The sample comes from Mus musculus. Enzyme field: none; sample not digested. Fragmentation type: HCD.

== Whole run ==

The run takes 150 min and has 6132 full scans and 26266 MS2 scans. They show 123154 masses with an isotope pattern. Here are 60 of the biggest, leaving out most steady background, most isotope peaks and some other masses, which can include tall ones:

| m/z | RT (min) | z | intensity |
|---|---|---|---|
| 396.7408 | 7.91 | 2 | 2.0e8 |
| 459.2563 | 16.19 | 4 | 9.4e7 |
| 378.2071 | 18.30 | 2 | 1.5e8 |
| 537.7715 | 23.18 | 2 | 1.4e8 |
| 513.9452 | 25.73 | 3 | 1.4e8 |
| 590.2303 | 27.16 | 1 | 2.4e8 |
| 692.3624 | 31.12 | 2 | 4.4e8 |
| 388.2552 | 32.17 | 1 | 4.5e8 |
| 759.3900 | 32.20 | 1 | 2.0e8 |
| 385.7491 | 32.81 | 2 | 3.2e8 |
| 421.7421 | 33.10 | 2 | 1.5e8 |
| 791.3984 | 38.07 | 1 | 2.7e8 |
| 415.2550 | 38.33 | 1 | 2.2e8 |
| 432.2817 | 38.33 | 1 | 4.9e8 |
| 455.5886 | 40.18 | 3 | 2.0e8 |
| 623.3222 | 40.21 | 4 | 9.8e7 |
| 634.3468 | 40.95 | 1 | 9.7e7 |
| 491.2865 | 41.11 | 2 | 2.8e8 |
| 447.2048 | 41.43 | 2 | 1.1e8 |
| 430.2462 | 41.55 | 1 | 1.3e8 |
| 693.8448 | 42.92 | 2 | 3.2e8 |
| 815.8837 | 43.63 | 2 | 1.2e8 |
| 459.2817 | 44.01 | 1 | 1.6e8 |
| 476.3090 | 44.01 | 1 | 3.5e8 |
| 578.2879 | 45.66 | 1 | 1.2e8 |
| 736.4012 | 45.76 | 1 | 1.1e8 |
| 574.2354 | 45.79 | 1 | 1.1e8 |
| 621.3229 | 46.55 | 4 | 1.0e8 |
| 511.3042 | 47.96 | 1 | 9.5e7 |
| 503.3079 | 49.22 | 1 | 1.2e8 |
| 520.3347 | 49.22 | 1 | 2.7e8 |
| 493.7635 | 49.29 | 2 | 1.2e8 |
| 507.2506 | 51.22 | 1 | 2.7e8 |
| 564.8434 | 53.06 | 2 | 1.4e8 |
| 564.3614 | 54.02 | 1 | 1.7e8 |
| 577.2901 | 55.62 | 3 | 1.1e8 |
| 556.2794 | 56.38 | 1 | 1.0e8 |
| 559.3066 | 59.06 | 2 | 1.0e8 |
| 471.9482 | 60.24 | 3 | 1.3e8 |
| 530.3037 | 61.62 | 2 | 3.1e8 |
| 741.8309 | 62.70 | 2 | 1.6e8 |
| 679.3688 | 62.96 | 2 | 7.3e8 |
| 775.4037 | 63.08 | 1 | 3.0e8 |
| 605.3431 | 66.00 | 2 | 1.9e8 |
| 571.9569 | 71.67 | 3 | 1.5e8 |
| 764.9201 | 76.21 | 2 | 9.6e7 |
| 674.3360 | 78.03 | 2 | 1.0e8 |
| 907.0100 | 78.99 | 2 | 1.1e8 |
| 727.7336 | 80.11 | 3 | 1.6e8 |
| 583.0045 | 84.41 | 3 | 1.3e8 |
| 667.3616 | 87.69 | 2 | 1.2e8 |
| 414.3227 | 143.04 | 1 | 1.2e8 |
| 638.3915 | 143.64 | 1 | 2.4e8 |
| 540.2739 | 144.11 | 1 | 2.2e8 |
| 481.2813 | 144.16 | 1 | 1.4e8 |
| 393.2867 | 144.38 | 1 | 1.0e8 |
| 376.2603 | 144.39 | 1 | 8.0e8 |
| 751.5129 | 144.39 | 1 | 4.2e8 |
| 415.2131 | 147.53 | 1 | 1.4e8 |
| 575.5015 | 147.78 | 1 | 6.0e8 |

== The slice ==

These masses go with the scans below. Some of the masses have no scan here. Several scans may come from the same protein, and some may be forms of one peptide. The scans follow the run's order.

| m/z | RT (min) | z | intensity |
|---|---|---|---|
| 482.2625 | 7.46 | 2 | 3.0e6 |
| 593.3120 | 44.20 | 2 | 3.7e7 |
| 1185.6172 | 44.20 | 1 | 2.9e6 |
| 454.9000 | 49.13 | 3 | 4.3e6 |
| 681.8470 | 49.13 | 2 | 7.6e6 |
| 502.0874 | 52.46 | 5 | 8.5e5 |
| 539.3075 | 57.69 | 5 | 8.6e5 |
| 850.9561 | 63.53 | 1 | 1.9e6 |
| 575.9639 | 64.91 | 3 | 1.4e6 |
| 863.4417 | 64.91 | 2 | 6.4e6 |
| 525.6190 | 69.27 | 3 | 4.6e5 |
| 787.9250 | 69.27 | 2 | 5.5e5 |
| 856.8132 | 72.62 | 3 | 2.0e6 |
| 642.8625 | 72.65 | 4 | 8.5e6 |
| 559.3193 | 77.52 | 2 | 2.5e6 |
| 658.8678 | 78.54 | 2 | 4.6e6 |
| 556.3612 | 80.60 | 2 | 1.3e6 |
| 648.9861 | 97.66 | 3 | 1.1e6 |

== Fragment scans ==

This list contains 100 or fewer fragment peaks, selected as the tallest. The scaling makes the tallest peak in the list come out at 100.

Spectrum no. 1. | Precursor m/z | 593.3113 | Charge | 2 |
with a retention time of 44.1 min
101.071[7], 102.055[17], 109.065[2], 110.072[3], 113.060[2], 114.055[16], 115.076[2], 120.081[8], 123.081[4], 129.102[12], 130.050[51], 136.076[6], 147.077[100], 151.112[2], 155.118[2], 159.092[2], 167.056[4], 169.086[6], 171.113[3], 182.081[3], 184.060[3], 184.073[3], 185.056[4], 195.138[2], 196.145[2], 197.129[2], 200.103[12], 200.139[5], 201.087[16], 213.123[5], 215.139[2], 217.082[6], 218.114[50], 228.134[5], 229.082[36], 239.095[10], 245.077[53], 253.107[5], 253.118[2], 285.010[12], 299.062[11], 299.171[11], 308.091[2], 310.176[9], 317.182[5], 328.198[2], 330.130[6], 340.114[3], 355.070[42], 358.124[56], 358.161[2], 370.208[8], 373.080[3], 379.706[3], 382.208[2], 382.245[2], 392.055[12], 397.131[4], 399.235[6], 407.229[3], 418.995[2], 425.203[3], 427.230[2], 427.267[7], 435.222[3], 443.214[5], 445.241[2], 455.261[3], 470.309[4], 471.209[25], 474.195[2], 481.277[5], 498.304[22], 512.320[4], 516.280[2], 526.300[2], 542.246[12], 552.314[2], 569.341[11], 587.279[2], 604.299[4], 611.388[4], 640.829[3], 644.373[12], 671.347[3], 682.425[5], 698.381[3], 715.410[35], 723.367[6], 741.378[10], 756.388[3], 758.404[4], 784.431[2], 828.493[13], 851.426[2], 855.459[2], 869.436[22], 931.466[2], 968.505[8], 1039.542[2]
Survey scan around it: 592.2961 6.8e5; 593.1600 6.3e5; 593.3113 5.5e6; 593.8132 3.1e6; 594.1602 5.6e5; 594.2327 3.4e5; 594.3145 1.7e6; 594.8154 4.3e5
Identified fragments:
mz,ion
147.077,y1
218.114,y2
317.182,y3
445.241,y4
516.280,y5
644.373,y6
715.410,y7
828.493,y8
114.055,b1
229.082,b2
358.124,b3
471.209,b4
542.246,b5
741.378,b7
869.436,b8
435.222,b8 2+
968.505,b9
1039.542,b10
130.050,y1-NH3
200.103,y2-H2O
299.171,y3-H2O
427.230,y4-H2O
698.381,y7-NH3
340.114,b3-H2O
723.367,b7-H2O
851.426,b8-H2O
201.087,a2
330.130,a3
443.214,a4
171.113,internal VA
200.139,internal AK
217.082,internal DE-CO
228.134,internal QV
245.077,internal DE
328.198,internal KAQ
358.161,internal DEI
370.208,internal AQVA
399.235,internal AKAQ
427.267,internal KAQV
101.071,immonium Q
102.055,immonium E
What it could be:
1. [Acetyl]-ADEIAKAQVAQ - secure

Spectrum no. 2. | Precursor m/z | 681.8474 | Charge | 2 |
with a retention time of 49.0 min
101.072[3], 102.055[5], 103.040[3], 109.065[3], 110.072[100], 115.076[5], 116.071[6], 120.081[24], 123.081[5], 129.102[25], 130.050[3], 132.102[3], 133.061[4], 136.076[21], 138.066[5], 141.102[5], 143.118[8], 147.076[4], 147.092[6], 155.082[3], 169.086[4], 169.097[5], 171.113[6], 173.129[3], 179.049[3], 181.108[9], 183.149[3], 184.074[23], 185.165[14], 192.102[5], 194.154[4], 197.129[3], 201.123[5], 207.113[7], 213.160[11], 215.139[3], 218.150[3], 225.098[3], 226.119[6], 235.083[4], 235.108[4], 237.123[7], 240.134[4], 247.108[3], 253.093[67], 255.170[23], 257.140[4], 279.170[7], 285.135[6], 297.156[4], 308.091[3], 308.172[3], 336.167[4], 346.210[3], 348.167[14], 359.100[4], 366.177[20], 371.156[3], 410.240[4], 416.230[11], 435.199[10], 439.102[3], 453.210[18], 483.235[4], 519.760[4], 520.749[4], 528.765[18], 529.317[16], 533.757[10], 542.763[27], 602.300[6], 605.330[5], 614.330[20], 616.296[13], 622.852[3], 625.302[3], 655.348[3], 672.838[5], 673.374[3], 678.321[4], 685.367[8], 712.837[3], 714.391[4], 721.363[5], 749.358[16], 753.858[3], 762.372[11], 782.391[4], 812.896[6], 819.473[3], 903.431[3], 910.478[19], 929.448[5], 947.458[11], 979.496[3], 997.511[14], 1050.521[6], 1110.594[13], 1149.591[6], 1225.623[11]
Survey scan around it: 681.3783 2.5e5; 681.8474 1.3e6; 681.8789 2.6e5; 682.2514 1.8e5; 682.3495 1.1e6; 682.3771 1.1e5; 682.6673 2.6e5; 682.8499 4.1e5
Identified fragments:
mz,ion
132.102,y1
279.170,y2
416.230,y3
614.330,y5
685.367,y6
910.478,y8
997.511,y9
1110.594,y10
1225.623,y11
253.093,b2
366.177,b3
453.210,b4
678.321,b6
749.358,b7
947.458,b9
542.763,b10 2+
616.296,b11 2+
979.496,y9-H2O
235.083,b2-H2O
348.167,b3-H2O
435.199,b4-H2O
929.448,b9-H2O
533.757,b10-H2O 2+
225.098,a2
721.363,a7
672.838,precursor-H2O 2+
141.102,internal AP-CO
169.097,internal AP
173.129,internal IS-CO
201.123,internal IS
226.119,internal PQ
257.140,internal HF-CO
285.135,internal HF
297.156,internal PQA
336.167,internal PTH
483.235,internal PTHF
101.072,immonium Q
110.072,immonium H
120.081,immonium F
What it could be:
1. HDISPQAPTHFL - secure

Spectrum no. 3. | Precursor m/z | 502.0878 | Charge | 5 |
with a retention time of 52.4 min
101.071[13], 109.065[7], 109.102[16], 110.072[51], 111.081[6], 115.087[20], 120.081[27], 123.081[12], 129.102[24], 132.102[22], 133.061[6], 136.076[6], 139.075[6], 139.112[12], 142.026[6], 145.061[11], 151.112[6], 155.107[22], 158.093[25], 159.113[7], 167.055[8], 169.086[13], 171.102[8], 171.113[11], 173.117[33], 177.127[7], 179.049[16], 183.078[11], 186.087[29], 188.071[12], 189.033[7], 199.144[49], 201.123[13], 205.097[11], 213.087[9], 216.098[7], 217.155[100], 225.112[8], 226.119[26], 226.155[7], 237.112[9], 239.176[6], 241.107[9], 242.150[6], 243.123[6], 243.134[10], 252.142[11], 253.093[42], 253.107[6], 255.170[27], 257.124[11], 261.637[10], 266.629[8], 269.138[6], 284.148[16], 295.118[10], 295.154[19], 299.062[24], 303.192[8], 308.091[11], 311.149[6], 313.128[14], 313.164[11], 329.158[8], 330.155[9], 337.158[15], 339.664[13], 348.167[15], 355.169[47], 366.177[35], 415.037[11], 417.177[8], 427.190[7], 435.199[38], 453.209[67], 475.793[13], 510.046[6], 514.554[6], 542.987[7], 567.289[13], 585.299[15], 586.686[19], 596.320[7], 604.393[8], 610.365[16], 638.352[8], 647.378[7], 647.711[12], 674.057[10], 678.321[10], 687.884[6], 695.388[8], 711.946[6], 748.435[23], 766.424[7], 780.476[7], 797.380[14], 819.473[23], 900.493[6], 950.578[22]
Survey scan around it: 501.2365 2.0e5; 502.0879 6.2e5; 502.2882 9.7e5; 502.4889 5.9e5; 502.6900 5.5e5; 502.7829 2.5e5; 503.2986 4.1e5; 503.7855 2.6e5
Against scan 2, the neutral mass is about 1143.72 Da heavier. Recurring here: that scan's b2, b3, b4, b6 and y1.
Identified fragments:
mz,ion
132.102,y1
950.578,y8
475.793,y8 2+
711.946,y12 2+
780.476,y13 2+
586.686,y15 3+
610.365,y16 3+
253.093,b2
366.177,b3
453.209,b4
678.321,b6
339.664,b6 2+
242.150,y2-H2O
243.134,y2-NH3
348.167,b3-H2O
435.199,b4-H2O
266.629,b5-H2O 2+
596.320,internal PTHFL
604.393,internal PKKHI
695.388,internal PTHFLV
101.071,immonium Q
110.072,immonium H
120.081,immonium F
What it could be:
1. HDISPQAPTHFLVIPKKHISQI - probable

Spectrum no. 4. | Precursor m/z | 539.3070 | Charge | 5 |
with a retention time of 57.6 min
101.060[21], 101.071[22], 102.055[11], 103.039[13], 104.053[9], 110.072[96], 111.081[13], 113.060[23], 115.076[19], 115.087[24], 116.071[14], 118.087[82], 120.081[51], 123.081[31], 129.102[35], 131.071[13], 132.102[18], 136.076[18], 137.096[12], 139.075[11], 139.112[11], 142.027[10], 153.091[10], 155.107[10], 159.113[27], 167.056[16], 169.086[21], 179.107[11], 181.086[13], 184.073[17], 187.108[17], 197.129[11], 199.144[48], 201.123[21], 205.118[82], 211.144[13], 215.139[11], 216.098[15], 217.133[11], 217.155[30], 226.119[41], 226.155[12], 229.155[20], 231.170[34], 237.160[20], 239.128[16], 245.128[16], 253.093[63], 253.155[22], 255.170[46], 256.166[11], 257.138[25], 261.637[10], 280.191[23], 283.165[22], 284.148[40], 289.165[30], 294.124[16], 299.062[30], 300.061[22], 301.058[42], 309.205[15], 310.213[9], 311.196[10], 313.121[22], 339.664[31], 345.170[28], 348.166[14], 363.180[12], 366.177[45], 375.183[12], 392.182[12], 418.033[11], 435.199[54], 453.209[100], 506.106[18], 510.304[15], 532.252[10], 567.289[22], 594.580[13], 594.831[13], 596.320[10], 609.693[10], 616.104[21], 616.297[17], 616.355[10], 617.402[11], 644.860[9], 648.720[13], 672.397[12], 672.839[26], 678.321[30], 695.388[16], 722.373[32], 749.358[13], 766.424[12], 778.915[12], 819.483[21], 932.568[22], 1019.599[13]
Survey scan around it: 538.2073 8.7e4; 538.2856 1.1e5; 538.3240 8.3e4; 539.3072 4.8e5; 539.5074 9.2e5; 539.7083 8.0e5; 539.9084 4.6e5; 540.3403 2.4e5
Against scan 3, the neutral mass is about 186.10 Da heavier. Shared peaks include that scan's b2, b3, b4, b6 and b6 2+. Shifted by that mass, divided by the ion's charge: that scan's y15 3+ to 648.720 (y17 3+ here), y16 3+ to 672.397 (y18 3+ here).
Identified fragments:
mz,ion
118.087,y1
205.118,y2
648.720,y17 3+
672.397,y18 3+
253.093,b2
366.177,b3
453.209,b4
678.321,b6
339.664,b6 2+
749.358,b7
375.183,b7 2+
616.297,b11 2+
672.839,b12 2+
722.373,b13 2+
778.915,b14 2+
187.108,y2-H2O
348.166,b3-H2O
435.199,b4-H2O
532.252,b5-H2O
310.213,internal VIP
596.320,internal PTHFL
695.388,internal PTHFLV
101.071,immonium Q
110.072,immonium H
120.081,immonium F
What it could be:
1. HDISPQAPTHFLVIPKKHISQISV - probable

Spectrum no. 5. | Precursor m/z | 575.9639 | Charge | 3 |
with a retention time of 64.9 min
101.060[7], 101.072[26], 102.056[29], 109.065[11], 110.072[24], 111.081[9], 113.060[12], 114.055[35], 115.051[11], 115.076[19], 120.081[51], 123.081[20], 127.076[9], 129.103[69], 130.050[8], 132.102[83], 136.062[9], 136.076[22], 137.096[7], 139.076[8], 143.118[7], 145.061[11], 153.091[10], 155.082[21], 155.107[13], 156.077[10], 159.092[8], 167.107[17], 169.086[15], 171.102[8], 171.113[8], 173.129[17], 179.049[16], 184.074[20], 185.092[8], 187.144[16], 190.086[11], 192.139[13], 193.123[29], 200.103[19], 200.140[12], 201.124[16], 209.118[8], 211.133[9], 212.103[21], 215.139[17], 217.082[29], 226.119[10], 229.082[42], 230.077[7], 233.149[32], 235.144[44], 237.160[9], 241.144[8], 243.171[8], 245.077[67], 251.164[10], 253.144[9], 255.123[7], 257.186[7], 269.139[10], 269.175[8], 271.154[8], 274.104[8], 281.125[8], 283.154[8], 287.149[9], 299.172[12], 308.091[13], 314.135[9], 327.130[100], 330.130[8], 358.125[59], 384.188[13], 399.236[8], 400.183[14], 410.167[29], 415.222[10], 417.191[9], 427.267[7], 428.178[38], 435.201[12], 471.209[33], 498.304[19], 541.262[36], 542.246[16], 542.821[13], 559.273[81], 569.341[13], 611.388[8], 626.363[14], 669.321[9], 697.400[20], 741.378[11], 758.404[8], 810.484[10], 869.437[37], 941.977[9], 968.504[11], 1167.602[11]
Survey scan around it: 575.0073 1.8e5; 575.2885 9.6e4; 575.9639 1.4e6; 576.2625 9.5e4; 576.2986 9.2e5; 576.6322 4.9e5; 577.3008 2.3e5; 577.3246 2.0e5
Against scan 1, this peptide measures about 540.26 Da heavier. Shared peaks include scan 1's b1, b2, b3, b4, b5, b7, b8 and b9.
Identified fragments:
mz,ion
132.102,y1
233.149,y2
559.273,y6
114.055,b1
229.082,b2
358.125,b3
471.209,b4
542.246,b5
741.378,b7
869.437,b8
968.504,b9
1167.602,b11
215.139,y2-H2O
541.262,y6-H2O
669.321,y7-H2O
330.130,a3
212.103,internal PGG
230.077,internal GGD
274.104,internal GDT
299.172,internal AQV
327.130,internal PGGD
399.236,internal AKAQ
427.267,internal KAQV
428.178,internal PGGDT
101.072,immonium Q
102.056,immonium E
What it could be:
1. [Acetyl]-ADEIAKAQVAQPGGDTI - secure

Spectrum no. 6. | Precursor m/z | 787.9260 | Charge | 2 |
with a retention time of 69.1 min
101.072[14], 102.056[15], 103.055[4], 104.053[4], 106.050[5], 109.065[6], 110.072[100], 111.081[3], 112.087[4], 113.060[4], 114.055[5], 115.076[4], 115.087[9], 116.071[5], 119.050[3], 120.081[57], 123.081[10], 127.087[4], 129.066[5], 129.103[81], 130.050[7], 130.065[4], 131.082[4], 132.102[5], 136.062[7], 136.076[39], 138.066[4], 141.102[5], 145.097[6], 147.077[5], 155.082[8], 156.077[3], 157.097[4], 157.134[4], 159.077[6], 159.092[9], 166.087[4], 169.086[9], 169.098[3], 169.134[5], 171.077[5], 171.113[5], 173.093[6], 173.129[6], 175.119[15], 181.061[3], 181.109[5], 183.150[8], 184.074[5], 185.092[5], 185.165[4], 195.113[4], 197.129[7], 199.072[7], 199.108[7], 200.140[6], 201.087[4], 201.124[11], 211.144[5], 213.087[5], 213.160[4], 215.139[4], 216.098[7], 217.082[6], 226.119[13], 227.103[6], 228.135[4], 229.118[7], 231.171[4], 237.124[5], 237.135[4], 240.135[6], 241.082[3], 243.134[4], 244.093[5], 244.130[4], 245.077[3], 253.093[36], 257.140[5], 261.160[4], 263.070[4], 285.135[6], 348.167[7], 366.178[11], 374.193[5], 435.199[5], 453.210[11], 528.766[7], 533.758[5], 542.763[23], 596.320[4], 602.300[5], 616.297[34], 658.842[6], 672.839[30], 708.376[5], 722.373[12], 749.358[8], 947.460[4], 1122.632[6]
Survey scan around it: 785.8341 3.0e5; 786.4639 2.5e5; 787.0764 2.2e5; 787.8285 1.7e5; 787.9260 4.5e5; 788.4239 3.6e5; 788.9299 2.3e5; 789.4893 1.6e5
Relative to scan 2, this peptide measures about 212.16 Da heavier. Recurring here: that scan's b2, b3, b4, b7, b9, b10 2+, b11 2+ and y1. Shifted by that mass: that scan's y8 to 1122.632 (y10 here).
Identified fragments:
mz,ion
132.102,y1
231.171,y2
1122.632,y10
253.093,b2
366.178,b3
453.210,b4
749.358,b7
947.460,b9
542.763,b10 2+
616.297,b11 2+
672.839,b12 2+
722.373,b13 2+
213.160,y2-H2O
348.167,b3-H2O
435.199,b4-H2O
533.758,b10-H2O 2+
596.320,internal PTHFL
101.072,immonium Q
110.072,immonium H
120.081,immonium F
What it could be:
1. HDISPQAPTHFLVI - secure

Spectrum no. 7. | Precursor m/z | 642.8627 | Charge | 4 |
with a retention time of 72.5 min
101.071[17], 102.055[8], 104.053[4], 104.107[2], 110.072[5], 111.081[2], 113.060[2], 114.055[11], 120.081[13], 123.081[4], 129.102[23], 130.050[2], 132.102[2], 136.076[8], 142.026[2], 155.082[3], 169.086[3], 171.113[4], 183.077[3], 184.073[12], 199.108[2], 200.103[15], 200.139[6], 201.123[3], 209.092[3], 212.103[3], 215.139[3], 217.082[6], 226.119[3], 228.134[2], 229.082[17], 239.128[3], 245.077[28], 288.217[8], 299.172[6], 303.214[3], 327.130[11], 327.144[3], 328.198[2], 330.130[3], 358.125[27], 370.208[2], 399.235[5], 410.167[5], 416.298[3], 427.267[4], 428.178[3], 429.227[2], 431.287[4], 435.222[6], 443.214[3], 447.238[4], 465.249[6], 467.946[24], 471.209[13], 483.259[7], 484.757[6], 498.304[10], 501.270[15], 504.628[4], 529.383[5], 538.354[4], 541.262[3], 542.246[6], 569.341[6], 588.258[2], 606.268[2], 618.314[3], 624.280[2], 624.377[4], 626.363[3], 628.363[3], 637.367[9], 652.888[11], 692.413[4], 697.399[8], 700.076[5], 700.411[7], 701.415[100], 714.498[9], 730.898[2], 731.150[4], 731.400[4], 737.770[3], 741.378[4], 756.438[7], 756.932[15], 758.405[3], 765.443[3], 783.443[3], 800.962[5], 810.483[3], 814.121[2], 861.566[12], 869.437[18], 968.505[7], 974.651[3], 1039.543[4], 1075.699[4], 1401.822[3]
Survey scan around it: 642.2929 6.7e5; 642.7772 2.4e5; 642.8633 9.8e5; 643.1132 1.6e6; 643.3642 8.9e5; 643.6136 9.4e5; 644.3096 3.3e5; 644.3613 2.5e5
Compared with scan 5, the neutral mass is about 842.55 Da heavier. Recurring here: scan 5's b1, b2, b3, b4, b5, b7, b8 and b9. Shifted by that mass: that scan's y1 to 974.651 (y8 here), y2 to 1075.699 (y9 here), y6 to 1401.822 (y13 here).
Identified fragments:
mz,ion
303.214,y2
416.298,y3
529.383,y4
714.498,y6
861.566,y7
431.287,y7 2+
974.651,y8
1075.699,y9
538.354,y9 2+
624.377,y11 2+
652.888,y12 2+
1401.822,y13
701.415,y13 2+
467.946,y13 3+
765.443,y14 2+
800.962,y15 2+
700.076,y20 3+
737.770,y21 3+
114.055,b1
229.082,b2
358.125,b3
471.209,b4
542.246,b5
741.378,b7
869.437,b8
435.222,b8 2+
968.505,b9
484.757,b9 2+
1039.543,b10
129.102,y1-H2O
200.139,y3-NH3 2+
692.413,y13-H2O 2+
756.438,y14-H2O 2+
756.932,y14-NH3 2+
330.130,a3
443.214,a4
155.082,internal PG
171.113,internal VA
200.103,internal AQ
212.103,internal PGG
215.139,internal TI
217.082,internal DT
226.119,internal QP
228.134,internal QV
245.077,internal DE
299.172,internal AQV
327.130,internal PGGD
328.198,internal KAQ
370.208,internal AQVA
399.235,internal AKAQ
427.267,internal KAQV
428.178,internal PGGDT
541.262,internal PGGDTI
101.071,immonium Q
102.055,immonium E
120.081,immonium F
700.411,y20 3+ isotope
What it could be:
1. [Acetyl]-ADEIAKAQVAQPGGDTIFGKIIRK - secure

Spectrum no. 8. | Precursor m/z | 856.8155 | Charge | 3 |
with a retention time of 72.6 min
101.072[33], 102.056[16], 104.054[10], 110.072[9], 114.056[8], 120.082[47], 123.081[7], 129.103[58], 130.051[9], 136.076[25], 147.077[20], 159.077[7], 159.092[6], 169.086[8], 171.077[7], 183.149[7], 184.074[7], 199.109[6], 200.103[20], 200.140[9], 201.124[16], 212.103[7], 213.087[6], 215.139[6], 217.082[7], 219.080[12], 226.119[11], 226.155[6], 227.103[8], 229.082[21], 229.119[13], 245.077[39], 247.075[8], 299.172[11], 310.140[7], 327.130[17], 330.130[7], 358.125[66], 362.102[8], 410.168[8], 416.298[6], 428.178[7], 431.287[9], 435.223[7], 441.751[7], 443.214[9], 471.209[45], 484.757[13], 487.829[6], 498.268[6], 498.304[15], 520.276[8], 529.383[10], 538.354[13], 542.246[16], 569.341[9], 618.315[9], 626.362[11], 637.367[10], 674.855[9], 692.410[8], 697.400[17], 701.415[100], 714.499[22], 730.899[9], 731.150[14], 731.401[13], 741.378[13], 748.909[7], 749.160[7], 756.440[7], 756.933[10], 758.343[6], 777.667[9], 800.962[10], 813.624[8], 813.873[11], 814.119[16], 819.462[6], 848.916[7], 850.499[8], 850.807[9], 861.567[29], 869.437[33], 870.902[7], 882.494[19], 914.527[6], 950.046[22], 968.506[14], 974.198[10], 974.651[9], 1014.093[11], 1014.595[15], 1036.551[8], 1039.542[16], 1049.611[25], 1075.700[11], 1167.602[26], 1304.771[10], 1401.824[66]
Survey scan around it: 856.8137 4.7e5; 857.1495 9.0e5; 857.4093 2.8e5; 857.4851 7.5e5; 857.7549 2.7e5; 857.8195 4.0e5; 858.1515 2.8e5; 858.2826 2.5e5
Same neutral mass as scan 7, at another charge and at about the same time. The peaks in common include scan 7's y7, y7 2+, y8, y9, y9 2+, y13, y13 2+ and y15 2+.
Identified fragments:
mz,ion
416.298,y3
529.383,y4
714.499,y6
861.567,y7
431.287,y7 2+
974.651,y8
487.829,y8 2+
1075.700,y9
538.354,y9 2+
1304.771,y12
1401.824,y13
701.415,y13 2+
800.962,y15 2+
850.499,y16 2+
914.527,y17 2+
950.046,y18 2+
1014.093,y19 2+
1049.611,y20 2+
114.056,b1
229.082,b2
358.125,b3
471.209,b4
542.246,b5
741.378,b7
869.437,b8
435.223,b8 2+
968.506,b9
484.757,b9 2+
1039.542,b10
520.276,b10 2+
1167.602,b11
129.103,y1-H2O
200.140,y3-NH3 2+
692.410,y13-H2O 2+
756.440,y14-H2O 2+
756.933,y14-NH3 2+
330.130,a3
443.214,a4
850.807,precursor-H2O 3+
200.103,internal AQ
212.103,internal PGG
215.139,internal TI
217.082,internal DT
226.119,internal QP
245.077,internal DE
299.172,internal AQV
327.130,internal PGGD
428.178,internal PGGDT
101.072,immonium Q
102.056,immonium E
120.082,immonium F
1014.595,y19 2+ isotope
What it could be:
1. [Acetyl]-ADEIAKAQVAQPGGDTIFGKIIRK - secure

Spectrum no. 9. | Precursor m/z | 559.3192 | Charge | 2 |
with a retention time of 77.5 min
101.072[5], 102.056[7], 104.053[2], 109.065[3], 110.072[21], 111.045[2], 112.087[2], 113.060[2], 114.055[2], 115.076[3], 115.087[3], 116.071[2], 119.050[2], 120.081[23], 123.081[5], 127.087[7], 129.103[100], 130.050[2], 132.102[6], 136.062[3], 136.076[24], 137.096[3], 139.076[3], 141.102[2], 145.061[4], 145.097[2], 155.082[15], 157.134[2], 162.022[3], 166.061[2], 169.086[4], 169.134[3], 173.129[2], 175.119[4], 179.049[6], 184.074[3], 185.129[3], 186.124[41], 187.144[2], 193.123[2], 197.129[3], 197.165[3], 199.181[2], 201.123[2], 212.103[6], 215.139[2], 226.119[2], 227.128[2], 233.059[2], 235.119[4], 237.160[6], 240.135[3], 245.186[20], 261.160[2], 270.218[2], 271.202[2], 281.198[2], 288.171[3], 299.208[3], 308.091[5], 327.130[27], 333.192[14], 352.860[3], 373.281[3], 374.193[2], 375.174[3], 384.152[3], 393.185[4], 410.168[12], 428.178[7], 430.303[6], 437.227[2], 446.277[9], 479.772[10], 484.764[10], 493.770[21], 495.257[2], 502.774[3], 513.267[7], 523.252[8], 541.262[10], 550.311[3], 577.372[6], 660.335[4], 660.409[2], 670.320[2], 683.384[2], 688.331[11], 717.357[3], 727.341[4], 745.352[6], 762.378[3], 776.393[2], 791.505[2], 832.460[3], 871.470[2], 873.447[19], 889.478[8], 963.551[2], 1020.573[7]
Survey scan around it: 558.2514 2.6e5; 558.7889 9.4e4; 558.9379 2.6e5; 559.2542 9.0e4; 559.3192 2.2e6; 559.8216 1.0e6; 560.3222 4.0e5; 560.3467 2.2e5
Identified fragments:
mz,ion
132.102,y1
245.186,y2
373.281,y3
430.303,y4
577.372,y5
791.505,y7
963.551,y9
1020.573,y10
155.082,b2
212.103,b3
327.130,b4
428.178,b5
541.262,b6
688.331,b7
745.352,b8
873.447,b9
437.227,b9 2+
493.770,b10 2+
410.168,b5-H2O
523.252,b6-H2O
670.320,b7-H2O
727.341,b8-H2O
484.764,b10-H2O 2+
127.087,a2
513.267,a6
660.335,a7
717.357,a8
550.311,precursor-H2O 2+
299.208,internal GKI
333.192,internal FGK
446.277,internal IFGK
120.081,immonium F
What it could be:
1. PGGDTIFGKII - secure

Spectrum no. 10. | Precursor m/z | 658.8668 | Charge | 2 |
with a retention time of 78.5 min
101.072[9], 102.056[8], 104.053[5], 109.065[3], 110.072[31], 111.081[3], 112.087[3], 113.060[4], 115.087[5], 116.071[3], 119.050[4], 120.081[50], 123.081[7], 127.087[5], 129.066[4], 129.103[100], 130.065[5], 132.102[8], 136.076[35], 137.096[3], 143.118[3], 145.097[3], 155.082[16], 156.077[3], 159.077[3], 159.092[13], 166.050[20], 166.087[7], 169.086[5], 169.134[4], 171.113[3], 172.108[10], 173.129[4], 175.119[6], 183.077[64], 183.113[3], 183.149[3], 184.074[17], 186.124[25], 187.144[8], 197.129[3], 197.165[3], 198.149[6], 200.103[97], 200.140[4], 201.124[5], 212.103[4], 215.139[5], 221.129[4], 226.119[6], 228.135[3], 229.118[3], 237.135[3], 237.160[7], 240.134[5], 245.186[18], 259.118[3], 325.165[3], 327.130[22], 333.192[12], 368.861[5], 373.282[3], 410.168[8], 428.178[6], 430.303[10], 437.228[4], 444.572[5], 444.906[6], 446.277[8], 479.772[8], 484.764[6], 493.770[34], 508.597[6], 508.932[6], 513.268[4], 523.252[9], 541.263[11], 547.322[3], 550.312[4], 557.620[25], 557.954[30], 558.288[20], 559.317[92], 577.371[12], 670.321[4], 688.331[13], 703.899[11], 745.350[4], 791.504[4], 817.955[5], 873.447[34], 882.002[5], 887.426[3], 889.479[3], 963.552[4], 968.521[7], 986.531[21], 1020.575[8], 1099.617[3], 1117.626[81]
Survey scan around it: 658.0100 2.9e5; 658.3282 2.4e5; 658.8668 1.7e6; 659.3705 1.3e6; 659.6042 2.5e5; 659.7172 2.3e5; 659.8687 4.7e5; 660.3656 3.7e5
Relative to scan 9, this peptide measures about 199.10 Da heavier. Recurring here: that scan's y1, y2, y3, y4, y5, y7, y9 and y10. Shifted by that mass: that scan's b7 to 887.426 (b9 here).
Identified fragments:
mz,ion
132.102,y1
245.186,y2
373.282,y3
430.303,y4
577.371,y5
791.504,y7
963.552,y9
1020.575,y10
1117.626,y11
559.317,y11 2+
200.103,b2
887.426,b9
1099.617,y11-H2O
550.312,y11-H2O 2+
183.077,b2-NH3
172.108,a2
212.103,internal PGG
327.130,internal PGGD
333.192,internal FGK
428.178,internal PGGDT
446.277,internal IFGK
541.263,internal PGGDTI
101.072,immonium Q
120.081,immonium F
What it could be:
1. AQPGGDTIFGKII - secure

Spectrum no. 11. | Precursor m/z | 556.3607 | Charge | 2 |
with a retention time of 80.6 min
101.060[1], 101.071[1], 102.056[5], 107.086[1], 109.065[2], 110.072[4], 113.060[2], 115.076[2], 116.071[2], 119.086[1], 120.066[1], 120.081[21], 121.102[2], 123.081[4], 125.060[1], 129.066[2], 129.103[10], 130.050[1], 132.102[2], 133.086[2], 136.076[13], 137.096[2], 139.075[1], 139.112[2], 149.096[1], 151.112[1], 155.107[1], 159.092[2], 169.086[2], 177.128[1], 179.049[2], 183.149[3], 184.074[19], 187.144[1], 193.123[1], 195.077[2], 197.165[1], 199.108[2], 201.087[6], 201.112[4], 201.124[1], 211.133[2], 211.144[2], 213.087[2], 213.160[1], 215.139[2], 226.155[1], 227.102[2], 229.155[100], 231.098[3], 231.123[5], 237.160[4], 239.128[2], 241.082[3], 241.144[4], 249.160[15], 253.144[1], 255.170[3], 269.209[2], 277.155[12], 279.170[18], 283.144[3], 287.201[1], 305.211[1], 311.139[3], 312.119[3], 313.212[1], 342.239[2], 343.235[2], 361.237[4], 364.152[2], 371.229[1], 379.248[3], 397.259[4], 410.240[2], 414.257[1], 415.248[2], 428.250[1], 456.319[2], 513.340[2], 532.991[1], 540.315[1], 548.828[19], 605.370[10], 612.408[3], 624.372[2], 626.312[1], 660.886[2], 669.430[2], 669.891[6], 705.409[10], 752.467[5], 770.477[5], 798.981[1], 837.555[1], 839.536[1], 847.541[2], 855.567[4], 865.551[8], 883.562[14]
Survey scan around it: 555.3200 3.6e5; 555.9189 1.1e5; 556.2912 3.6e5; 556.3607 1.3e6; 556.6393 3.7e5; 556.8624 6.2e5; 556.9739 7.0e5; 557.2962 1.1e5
Identified fragments:
mz,ion
132.102,y1
229.155,y2
342.239,y3
343.235,b3
456.319,b4
513.340,b5
612.408,b6
669.430,b7
770.477,b8
883.562,b9
211.144,y2-H2O
752.467,b8-H2O
865.551,b9-H2O
855.567,a9
371.229,internal TLGV
What it could be:
1. KLTLGVGTLPL - secure

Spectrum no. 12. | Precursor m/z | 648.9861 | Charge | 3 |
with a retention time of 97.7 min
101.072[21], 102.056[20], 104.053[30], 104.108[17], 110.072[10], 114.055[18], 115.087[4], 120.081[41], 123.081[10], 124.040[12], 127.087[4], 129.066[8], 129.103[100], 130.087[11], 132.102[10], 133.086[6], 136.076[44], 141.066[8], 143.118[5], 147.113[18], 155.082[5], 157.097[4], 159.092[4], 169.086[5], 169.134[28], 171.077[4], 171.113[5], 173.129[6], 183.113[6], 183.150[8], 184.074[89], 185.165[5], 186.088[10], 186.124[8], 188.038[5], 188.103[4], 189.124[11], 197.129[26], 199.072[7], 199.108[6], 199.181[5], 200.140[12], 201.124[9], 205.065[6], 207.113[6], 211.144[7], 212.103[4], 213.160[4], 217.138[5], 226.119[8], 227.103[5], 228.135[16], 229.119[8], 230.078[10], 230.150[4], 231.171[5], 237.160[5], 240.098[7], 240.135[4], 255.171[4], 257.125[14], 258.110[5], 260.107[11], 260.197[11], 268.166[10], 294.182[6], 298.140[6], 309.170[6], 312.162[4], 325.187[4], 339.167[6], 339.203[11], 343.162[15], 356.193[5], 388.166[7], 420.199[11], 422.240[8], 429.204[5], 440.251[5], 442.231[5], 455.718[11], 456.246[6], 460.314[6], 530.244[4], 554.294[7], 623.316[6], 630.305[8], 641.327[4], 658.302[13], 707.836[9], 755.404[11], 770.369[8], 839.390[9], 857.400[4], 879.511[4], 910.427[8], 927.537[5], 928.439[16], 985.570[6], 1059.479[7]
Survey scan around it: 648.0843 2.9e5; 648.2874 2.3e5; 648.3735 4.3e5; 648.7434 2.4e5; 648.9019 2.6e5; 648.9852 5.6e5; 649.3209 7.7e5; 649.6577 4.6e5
Identified fragments:
mz,ion
189.124,y2
197.129,b2
268.166,b3
339.203,b4
440.251,b5
554.294,b6
641.327,b7
770.369,b8
857.400,b9
928.439,b10
1059.479,b11
171.113,y2-H2O
422.240,b5-H2O
623.316,b7-H2O
839.390,b9-H2O
910.427,b10-H2O
169.134,a2
101.072,immonium Q
102.056,immonium E
104.053,immonium M
What it could be:
1. PVAATNSESAMQQVLDNLG - secure

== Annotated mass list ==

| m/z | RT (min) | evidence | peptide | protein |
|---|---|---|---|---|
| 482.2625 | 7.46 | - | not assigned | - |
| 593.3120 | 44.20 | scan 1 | [Acetyl]-ADEIAKAQVAQ | Hint1 |
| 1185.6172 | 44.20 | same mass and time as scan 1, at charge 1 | [Acetyl]-ADEIAKAQVAQ | Hint1 |
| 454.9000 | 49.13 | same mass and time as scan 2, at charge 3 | HDISPQAPTHFL | Hint1 |
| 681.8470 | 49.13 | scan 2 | HDISPQAPTHFL | Hint1 |
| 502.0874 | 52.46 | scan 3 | HDISPQAPTHFLVIPKKHISQI | Hint1 |
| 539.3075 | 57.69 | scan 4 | HDISPQAPTHFLVIPKKHISQISV | Hint1 |
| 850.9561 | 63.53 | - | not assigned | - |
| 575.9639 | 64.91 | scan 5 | [Acetyl]-ADEIAKAQVAQPGGDTI | Hint1 |
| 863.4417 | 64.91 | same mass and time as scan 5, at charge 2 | [Acetyl]-ADEIAKAQVAQPGGDTI | Hint1 |
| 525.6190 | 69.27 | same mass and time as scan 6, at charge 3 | HDISPQAPTHFLVI | Hint1 |
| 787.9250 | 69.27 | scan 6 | HDISPQAPTHFLVI | Hint1 |
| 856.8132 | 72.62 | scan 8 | [Acetyl]-ADEIAKAQVAQPGGDTIFGKIIRK | Hint1 |
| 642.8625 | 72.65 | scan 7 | [Acetyl]-ADEIAKAQVAQPGGDTIFGKIIRK | Hint1 |
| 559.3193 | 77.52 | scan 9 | PGGDTIFGKII | Hint1 |
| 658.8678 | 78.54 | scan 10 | AQPGGDTIFGKII | Hint1 |
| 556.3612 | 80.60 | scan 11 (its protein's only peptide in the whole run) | KLTLGVGTLPL | Cma1 (rests on one peptide) |
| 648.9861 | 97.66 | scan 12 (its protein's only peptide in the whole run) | PVAATNSESAMQQVLDNLG | Mpp2 (rests on one peptide) |

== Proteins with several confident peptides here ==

- Scans 1, 2, 3, 4, 5, 6, 7, 8, 9 and 10: 9 peptides of Adenosine 5'-monophosphoramidase HINT1 (Hint1, P70349). These scans cover residues 2-25 and 42-65 of its 126 residues.